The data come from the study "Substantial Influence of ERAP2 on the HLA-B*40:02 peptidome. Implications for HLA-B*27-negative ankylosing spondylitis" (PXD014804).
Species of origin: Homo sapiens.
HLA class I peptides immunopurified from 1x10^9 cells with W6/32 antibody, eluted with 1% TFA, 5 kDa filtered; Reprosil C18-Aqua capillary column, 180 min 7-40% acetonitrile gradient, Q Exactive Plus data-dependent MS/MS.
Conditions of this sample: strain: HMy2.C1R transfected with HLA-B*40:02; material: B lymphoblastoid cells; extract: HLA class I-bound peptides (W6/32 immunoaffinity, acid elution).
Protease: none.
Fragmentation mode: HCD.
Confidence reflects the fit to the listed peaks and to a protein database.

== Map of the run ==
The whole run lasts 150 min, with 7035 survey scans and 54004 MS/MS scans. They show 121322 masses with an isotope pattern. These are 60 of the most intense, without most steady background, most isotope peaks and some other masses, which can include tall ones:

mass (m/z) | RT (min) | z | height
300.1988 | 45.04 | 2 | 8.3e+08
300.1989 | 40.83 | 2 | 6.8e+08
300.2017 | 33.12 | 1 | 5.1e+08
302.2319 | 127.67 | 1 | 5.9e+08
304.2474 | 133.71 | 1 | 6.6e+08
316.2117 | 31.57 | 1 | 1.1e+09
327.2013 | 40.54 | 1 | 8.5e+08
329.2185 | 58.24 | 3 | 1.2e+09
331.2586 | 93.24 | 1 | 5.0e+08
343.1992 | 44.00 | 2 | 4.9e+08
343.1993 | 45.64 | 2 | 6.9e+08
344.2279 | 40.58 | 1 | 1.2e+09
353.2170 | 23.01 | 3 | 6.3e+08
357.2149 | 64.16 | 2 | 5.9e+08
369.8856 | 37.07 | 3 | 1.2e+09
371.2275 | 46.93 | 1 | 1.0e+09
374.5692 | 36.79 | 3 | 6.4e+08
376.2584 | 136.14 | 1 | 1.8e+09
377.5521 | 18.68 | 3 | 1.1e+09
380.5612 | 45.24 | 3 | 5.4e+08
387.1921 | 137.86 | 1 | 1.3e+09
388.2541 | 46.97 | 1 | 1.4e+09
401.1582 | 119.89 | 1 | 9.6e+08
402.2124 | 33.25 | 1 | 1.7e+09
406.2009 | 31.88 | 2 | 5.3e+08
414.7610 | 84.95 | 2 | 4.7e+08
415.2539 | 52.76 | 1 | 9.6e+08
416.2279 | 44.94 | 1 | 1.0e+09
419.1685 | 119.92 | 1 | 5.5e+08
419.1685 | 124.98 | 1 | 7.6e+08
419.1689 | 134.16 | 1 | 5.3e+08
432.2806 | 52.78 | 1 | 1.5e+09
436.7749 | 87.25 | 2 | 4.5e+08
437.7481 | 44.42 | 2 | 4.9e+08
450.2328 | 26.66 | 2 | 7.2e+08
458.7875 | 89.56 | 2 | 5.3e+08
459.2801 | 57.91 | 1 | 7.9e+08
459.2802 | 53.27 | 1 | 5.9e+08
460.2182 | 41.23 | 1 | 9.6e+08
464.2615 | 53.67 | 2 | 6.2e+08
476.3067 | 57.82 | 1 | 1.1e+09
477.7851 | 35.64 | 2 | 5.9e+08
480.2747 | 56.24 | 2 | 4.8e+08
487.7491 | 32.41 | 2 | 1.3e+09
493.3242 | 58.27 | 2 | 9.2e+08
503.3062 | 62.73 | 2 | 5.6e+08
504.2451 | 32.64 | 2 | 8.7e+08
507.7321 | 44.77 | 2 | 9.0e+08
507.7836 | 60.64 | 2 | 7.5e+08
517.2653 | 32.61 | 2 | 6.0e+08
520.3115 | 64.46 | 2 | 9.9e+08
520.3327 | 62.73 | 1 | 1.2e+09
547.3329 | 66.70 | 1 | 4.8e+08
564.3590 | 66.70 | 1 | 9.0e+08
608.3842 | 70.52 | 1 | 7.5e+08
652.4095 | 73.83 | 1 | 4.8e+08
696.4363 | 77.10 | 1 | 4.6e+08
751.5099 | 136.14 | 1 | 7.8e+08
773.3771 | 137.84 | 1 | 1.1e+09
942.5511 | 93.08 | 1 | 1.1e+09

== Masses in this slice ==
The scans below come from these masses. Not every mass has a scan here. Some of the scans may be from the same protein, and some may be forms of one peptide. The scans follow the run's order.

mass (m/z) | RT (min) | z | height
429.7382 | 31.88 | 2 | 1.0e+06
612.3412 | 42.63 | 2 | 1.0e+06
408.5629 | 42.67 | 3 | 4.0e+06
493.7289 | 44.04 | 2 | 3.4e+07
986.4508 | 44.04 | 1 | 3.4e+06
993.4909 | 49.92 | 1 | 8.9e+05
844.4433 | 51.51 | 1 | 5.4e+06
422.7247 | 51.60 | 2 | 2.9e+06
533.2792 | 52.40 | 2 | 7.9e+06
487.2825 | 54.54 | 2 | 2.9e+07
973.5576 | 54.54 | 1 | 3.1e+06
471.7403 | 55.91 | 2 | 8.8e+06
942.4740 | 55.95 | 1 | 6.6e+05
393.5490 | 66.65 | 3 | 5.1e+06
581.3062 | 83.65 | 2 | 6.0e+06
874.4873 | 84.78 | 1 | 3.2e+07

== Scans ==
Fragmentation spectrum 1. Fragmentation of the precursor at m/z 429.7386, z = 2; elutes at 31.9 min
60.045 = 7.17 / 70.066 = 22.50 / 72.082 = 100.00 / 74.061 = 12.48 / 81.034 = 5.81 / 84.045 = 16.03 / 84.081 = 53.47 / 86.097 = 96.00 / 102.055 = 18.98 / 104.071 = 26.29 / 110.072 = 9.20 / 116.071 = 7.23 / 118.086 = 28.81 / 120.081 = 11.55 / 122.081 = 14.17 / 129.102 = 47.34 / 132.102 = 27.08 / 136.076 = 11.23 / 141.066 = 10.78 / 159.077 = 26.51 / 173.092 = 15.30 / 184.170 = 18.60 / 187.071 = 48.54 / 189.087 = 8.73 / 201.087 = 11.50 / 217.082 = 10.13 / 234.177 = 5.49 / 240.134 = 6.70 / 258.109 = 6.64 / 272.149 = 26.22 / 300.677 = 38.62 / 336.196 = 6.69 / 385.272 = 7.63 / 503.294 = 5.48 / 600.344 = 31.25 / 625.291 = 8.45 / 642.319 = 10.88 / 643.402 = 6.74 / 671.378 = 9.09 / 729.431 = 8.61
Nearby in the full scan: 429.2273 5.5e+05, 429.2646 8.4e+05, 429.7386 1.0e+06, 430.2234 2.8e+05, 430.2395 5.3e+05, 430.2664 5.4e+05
Peak assignments: 118.086 y1 +V, 642.319 b6, 240.134 b2-18, 625.291 b6-17, 72.082 imm V, 84.045 imm E-18, 84.081 imm K-17, 102.055 imm E
Ranking:
- KENVGNVV: 70%
- EQKQQVV: 20%
Different peptides fit this precursor.

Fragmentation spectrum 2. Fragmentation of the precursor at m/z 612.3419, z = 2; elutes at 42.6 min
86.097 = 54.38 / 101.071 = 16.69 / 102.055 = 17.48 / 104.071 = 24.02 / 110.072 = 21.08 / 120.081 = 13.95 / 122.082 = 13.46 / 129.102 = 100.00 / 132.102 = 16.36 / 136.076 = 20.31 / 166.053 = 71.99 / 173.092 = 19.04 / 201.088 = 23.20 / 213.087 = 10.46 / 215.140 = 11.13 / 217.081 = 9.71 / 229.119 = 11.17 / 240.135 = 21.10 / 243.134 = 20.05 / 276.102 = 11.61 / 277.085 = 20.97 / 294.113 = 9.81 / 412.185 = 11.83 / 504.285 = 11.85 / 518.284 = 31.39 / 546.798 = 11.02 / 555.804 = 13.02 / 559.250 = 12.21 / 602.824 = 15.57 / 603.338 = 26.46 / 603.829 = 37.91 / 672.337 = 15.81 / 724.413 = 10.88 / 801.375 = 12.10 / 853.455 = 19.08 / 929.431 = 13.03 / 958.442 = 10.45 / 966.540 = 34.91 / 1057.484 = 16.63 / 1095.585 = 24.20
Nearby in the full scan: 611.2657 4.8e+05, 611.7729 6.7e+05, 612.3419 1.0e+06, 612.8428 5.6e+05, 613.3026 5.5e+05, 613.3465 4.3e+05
Peak assignments: 132.102 y1 +L, 724.413 y6, 853.455 y7 +E, 966.540 y8 +I, 1095.585 y9 +E, 518.284 b8^2, 546.798 b9^2 +G, 240.135 b2-18, 603.338 precursor-18^2, 603.829 precursor-17^2, 86.097 imm L/I, 102.055 imm E, 110.072 imm H
Ranking:
- KEIEERLHGL: 99%

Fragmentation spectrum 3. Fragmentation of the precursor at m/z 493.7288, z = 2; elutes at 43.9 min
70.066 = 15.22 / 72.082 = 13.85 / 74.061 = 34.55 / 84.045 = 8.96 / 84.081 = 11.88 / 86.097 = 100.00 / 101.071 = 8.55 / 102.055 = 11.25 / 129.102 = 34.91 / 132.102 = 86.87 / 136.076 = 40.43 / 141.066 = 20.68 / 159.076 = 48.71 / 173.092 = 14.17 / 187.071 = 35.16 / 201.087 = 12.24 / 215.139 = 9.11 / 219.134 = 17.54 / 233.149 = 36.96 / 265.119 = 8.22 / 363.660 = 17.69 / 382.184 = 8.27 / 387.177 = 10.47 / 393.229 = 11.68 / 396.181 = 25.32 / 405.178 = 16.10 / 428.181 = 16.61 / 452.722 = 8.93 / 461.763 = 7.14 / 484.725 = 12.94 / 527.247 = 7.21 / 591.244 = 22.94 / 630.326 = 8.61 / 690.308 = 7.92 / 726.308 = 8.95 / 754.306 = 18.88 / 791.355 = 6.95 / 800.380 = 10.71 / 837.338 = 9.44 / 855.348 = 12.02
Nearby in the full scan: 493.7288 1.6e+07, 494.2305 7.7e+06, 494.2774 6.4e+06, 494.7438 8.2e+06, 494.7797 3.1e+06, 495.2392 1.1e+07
Peak assignments: 132.102 y1 +L, 233.149 y2 +T, 800.380 y6, 187.071 b2 +GE, 591.244 b5 +KEM[Oxidation], 754.306 b6 +Y, 855.348 b7 +T, 428.181 b7^2, 215.139 y2-18, 527.247 b5-64, 690.308 b6-64, 791.355 b7-64, 837.338 b7-18, 159.076 a2, 726.308 a6, 484.725 precursor-18^2, 265.119 int. YT, 405.178 int. KEM[Oxidation], 74.061 imm T, 84.045 imm E-18, 84.081 imm K-17, 86.097 imm L/I, 102.055 imm E, 136.076 imm Y
Ranking:
- GEKEM[Oxidation]YTL: 99%

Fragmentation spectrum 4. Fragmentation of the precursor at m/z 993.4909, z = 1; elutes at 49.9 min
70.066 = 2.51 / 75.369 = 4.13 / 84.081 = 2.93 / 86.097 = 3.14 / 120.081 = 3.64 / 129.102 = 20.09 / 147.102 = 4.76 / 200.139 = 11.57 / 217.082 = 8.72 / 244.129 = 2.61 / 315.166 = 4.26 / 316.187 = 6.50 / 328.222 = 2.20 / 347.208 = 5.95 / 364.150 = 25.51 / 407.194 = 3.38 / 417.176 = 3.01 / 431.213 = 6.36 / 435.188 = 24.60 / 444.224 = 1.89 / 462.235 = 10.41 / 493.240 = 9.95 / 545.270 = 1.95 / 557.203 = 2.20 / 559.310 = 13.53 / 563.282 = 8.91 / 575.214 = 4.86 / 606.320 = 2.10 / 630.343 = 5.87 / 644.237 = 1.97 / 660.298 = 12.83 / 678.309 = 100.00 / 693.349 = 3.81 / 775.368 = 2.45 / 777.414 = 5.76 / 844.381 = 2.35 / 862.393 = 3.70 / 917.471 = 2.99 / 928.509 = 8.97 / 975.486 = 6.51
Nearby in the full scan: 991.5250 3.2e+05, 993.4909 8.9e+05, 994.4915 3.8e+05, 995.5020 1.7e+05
Peak assignments: 316.187 y3 +PSL, 431.213 y4 +D, 559.310 y5 +K, 630.343 y6 +A, 777.414 y7 +F, 217.082 b2 +SE, 364.150 b3 +F, 435.188 b4 +A, 563.282 b5 +K, 678.309 b6 +D, 775.368 b7 +P, 862.393 b8 +S, 417.176 b4-18, 545.270 b5-18, 660.298 b6-18, 844.381 b8-18, 407.194 a4, 975.486 precursor-18, 200.139 int. AK, 244.129 int. KD, 315.166 int. AKD, 347.208 int. FAK, 462.235 int. FAKD, 70.066 imm P, 84.081 imm K-17, 86.097 imm L/I, 120.081 imm F
Ranking:
- SEFAKDPSL: 99%

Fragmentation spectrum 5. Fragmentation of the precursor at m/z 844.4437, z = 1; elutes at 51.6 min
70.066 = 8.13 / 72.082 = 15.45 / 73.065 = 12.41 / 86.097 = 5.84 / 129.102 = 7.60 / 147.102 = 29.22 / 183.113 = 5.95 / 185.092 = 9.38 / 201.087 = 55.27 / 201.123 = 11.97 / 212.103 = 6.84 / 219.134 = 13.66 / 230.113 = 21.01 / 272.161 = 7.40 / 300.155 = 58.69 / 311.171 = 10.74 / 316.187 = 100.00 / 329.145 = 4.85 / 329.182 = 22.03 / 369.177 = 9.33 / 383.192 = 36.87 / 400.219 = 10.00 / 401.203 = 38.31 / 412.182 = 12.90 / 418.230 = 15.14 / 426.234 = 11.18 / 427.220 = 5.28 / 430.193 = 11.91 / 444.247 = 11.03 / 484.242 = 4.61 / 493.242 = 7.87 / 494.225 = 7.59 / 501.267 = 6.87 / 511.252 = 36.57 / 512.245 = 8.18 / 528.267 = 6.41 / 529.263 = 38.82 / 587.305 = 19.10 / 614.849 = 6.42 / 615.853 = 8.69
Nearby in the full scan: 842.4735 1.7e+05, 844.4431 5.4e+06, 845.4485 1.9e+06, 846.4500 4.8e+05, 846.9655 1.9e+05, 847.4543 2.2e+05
Peak assignments: 219.134 y2 +SL, 316.187 y3 +P, 444.247 y4 +Q, 201.087 b2 +AE, 300.155 b3 +V, 401.203 b4 +T, 529.263 b5 +Q, 201.123 y2-18, 426.234 y4-18, 427.220 y4-17, 528.267 y5-17, 383.192 b4-18, 511.252 b5-18, 272.161 a3, 501.267 a5, 185.092 int. PS, 212.103 int. TQ-18, 230.113 int. TQ, 311.171 int. VTQ-18, 329.182 int. VTQ, 70.066 imm P, 72.082 imm V, 86.097 imm L/I
Ranking:
- AEVTQPSL: 99%

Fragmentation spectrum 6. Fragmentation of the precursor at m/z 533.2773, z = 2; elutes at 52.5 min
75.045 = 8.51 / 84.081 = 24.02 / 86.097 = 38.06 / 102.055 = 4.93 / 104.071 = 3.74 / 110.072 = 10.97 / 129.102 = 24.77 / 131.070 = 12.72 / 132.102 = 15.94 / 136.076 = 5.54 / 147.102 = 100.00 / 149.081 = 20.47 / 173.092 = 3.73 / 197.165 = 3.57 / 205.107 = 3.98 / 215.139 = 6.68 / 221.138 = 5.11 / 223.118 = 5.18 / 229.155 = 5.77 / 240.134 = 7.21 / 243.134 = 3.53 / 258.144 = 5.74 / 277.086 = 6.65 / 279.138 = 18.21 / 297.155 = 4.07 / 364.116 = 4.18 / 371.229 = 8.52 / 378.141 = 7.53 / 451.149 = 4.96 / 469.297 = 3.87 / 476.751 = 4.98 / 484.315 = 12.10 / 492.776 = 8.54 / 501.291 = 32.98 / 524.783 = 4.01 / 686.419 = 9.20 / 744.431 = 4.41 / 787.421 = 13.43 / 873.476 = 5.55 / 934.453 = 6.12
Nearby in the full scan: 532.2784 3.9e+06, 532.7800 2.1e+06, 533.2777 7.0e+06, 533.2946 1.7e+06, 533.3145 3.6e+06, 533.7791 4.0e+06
Peak assignments: 132.102 y1 +L, 279.138 y2 +M[Oxidation], 258.144 b2 +KE, 371.229 b3 +I, 484.315 b4 +I, 787.421 b7 +SSE, 934.453 b8 +M[Oxidation], 215.139 y2-64, 240.134 b2-18, 364.116 int. SEM[Oxidation], 451.149 int. SSEM[Oxidation], 84.081 imm K-17, 86.097 imm L/I, 102.055 imm E
Ranking:
- KEIISSEM[Oxidation]L: 99%

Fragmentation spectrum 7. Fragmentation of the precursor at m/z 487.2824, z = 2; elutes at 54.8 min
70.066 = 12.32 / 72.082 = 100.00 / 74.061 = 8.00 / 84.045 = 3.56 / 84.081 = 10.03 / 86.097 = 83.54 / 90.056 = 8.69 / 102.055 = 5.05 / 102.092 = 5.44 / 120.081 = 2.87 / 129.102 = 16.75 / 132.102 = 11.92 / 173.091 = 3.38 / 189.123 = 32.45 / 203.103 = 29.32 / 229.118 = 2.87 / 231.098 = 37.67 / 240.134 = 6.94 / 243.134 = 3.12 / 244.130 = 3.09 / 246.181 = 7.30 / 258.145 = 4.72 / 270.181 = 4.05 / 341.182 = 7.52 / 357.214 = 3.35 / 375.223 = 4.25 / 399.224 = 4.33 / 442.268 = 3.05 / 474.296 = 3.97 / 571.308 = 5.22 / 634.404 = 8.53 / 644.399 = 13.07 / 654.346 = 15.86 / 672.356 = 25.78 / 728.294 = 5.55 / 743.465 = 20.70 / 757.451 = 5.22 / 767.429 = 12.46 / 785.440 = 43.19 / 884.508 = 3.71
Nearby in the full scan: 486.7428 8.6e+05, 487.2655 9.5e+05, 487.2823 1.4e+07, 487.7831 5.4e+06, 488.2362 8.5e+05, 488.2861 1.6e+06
Peak assignments: 246.181 y2 +KV, 375.223 y3 +E, 474.296 y4 +V, 644.399 y6 +GL, 743.465 y7 +V, 231.098 b2 +TE, 357.214 y3-18, 74.061 a1, 203.103 a2, 229.118 int. EV, 270.181 int. VGL, 399.224 int. EVGL, 72.082 imm V, 84.045 imm E-18, 84.081 imm K-17, 86.097 imm L/I, 102.055 imm E
Ranking:
- TEVGLVEKV: 98%
Probably co-isolated: KEAIETIVA/2 at m/z 487.28, with 90.056 y1, 189.123 y2, 258.145 b2, 442.268 b4, 571.308 b5, 672.356 b6, 785.440 b7, 884.508 b8

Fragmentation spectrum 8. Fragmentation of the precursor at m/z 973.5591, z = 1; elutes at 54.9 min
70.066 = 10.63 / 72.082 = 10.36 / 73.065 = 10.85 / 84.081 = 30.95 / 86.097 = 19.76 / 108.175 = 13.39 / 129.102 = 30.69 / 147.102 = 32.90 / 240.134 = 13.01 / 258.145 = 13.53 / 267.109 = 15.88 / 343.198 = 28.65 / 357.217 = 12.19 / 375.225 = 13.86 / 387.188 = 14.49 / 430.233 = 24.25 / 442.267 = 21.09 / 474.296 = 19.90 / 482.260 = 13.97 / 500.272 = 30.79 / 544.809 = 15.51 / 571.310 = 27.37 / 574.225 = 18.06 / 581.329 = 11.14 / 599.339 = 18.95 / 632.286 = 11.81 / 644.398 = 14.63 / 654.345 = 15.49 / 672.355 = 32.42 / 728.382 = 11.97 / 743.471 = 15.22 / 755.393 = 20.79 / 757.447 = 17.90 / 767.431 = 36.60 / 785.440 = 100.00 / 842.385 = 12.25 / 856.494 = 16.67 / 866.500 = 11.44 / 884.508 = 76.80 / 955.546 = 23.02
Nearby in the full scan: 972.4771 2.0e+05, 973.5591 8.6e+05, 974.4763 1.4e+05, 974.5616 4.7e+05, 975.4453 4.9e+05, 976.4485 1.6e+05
Same neutral mass as scan 7, in a different charge state and at about the same time. Shared peaks include scan 7's y3, y4, y6 and y7.
Peak assignments: 375.225 y3 +EKV, 474.296 y4 +V, 644.398 y6 +GL, 743.471 y7 +V, 387.188 b4, 500.272 b5 +L, 599.339 b6 +V, 728.382 b7 +E, 856.494 b8 +K, 357.217 y3-18, 482.260 b5-18, 581.329 b6-18, 955.546 precursor-18, 72.082 imm V, 84.081 imm K-17, 86.097 imm L/I
Ranking:
- TEVGLVEKV: 98%

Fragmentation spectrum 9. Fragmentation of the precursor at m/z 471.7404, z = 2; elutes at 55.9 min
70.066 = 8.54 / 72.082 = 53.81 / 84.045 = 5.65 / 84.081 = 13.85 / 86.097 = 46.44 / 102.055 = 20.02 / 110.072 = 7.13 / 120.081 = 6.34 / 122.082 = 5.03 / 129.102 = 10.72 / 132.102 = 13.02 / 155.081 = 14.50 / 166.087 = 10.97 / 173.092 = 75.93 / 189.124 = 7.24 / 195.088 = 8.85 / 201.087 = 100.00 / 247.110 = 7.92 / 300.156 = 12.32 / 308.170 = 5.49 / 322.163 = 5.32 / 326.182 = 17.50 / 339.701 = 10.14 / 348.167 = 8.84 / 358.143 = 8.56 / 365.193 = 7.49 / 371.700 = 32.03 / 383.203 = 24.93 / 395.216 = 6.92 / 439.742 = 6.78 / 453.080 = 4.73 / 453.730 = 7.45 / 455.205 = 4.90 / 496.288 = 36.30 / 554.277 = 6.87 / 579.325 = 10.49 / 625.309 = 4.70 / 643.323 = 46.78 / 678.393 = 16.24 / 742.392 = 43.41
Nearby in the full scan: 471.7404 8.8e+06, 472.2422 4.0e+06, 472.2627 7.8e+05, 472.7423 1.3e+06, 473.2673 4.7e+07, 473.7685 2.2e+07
Peak assignments: 132.102 y1 +L, 189.124 y2 +G, 326.182 y3 +H, 383.203 y4 +G, 496.288 y5 +L, 643.323 y6 +M[Oxidation], 322.163 y6^2, 742.392 y7 +V, 371.700 y7^2, 201.087 b2 +AE, 300.156 b3 +V, 308.170 y3-18, 365.193 y4-18, 579.325 y6-64, 678.393 y7-64, 339.701 y7-64^2, 173.092 a2, 439.742 precursor-64^2, 195.088 int. GH, 247.110 int. VM[Oxidation], 455.205 int. M[Oxidation]LGH, 72.082 imm V, 84.045 imm E-18, 86.097 imm L/I, 102.055 imm E, 110.072 imm H
Ranking:
- AEVM[Oxidation]LGHGL: 99%

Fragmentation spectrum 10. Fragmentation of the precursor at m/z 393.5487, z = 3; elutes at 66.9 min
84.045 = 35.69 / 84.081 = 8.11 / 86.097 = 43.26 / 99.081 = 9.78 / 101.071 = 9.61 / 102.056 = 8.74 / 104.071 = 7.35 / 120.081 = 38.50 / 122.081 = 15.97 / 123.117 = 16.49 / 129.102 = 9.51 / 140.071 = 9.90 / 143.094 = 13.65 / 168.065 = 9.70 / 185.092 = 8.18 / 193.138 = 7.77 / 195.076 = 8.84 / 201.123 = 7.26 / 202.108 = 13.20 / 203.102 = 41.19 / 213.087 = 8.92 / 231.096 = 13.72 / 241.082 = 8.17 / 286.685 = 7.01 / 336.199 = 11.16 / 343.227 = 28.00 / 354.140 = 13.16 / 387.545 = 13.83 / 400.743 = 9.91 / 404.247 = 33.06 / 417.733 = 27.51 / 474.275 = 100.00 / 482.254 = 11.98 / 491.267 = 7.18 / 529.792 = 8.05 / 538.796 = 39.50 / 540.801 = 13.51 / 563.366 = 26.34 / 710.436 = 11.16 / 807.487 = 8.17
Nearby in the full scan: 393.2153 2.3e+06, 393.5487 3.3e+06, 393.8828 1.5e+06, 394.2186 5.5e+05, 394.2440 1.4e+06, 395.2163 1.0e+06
Peak assignments: 563.366 y4, 710.436 y5 +F, 807.487 y6 +P, 404.247 y6^2, 241.082 b2-17, 354.140 b3-18, 101.071 a1, 387.545 precursor-18^3, 84.045 imm E-18, 84.081 imm K-17, 86.097 imm L/I, 102.056 imm E, 120.081 imm F
Ranking:
- QENPFFRKL: 90%

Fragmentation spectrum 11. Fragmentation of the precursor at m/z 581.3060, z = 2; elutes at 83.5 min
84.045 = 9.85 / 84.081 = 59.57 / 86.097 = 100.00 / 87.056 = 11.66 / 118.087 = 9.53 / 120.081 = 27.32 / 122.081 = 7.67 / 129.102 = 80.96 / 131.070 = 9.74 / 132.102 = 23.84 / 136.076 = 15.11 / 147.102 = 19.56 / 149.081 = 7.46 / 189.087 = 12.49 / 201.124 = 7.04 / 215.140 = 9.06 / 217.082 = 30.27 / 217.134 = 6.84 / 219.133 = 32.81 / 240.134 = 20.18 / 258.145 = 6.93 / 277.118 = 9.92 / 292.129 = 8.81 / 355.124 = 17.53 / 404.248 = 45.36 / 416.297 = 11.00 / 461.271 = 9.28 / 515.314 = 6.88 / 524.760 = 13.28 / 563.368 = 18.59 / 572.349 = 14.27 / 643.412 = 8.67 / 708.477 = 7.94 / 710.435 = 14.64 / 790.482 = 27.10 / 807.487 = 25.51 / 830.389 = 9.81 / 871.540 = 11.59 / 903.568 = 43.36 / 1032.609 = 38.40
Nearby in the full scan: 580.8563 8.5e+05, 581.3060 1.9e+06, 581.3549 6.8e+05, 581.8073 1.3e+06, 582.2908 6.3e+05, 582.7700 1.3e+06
Against scan 10, this peptide measures about 17.03 Da lighter. Shared peaks include scan 10's y4, y5, y6 and y6^2.
Peak assignments: 132.102 y1 +L, 416.297 y3 +RK, 563.368 y4 +F, 710.435 y5 +F, 807.487 y6 +P, 404.248 y6^2, 461.271 y7^2 +N, 355.124 b3 +[Gln->pyro-Glu]-QEN, 84.045 a1, 84.081 imm K-17, 86.097 imm L/I, 87.056 imm N, 120.081 imm F
Ranking:
- [Gln->pyro-Glu]-QENPFFRKL: 99%
Probably co-isolated: KEIFLRELI/2 at m/z 580.86, with 258.145 b2, 643.412 y5, 790.482 y6, 903.568 y7, 1032.609 y8

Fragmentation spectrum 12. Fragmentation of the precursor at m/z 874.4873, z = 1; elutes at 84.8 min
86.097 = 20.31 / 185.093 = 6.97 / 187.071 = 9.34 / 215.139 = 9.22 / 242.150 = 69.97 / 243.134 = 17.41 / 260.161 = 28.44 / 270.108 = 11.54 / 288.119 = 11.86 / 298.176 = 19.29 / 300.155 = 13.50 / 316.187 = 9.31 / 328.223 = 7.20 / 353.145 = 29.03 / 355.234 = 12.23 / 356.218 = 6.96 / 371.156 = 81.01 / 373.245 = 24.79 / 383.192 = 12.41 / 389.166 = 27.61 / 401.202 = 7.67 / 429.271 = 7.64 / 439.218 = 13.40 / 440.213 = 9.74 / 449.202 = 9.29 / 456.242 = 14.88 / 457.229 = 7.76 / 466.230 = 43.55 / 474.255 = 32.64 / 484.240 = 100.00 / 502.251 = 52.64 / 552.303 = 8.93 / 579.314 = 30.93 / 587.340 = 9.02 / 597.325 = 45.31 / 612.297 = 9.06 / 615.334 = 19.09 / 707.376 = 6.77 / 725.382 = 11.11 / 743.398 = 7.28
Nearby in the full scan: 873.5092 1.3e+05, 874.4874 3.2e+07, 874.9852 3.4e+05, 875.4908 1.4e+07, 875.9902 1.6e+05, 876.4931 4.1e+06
Peak assignments: 260.161 y2 +QL, 373.245 y3 +L, 187.071 b2 +GE, 288.119 b3 +T, 389.166 b4 +T, 502.251 b5 +I, 615.334 b6 +L, 743.398 b7 +Q, 242.150 y2-18, 355.234 y3-18, 371.156 b4-18, 484.240 b5-18, 597.325 b6-18, 725.382 b7-18, 474.255 a5, 587.340 a6, 215.139 int. TI, 298.176 int. TTI-18, 316.187 int. TTI, 328.223 int. TIL, 429.271 int. TTIL, 86.097 imm L/I
Ranking:
- GETTILQL: 98%

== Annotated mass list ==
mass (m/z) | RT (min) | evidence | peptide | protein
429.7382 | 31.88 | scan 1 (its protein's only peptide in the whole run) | KENVGNVV (uncertain) | ZKSCAN2, if the peptide is right (rests on one peptide)
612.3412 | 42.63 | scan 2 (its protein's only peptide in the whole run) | KEIEERLHGL | DDHD1 (rests on one peptide)
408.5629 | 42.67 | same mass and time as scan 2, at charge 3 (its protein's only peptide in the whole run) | KEIEERLHGL | DDHD1 (rests on one peptide)
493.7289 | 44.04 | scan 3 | GEKEM[Oxidation]YTL | ARPC3
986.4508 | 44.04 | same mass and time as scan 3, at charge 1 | GEKEM[Oxidation]YTL | ARPC3
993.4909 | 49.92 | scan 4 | SEFAKDPSL | PRC1
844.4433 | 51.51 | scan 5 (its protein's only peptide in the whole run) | AEVTQPSL | DNPH1 (rests on one peptide)
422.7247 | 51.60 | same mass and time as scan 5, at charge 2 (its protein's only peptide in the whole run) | AEVTQPSL | DNPH1 (rests on one peptide)
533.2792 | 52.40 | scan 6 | KEIISSEM[Oxidation]L | AFTPH
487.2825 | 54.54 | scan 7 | TEVGLVEKV | LRBA
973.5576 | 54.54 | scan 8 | TEVGLVEKV | LRBA
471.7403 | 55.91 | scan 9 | AEVM[Oxidation]LGHGL | LRBA
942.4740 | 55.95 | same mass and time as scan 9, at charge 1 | AEVM[Oxidation]LGHGL | LRBA
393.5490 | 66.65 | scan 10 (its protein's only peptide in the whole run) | QENPFFRKL | NSUN2 (rests on one peptide)
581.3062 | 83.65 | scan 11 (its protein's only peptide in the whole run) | [Gln->pyro-Glu]-QENPFFRKL | NSUN2 (rests on one peptide)
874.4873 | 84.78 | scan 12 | GETTILQL | PRC1

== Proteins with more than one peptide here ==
- Scans 4 and 12: 2 peptides of Protein regulator of cytokinesis 1 (PRC1, O43663). These scans cover residues 92-99 and 580-588 of its 620 residues.
- Scans 7, 8 and 9: 2 peptides of Lipopolysaccharide-responsive and beige-like anchor protein (LRBA, P50851). These scans cover residues 129-137 and 756-764 of its 2863 residues.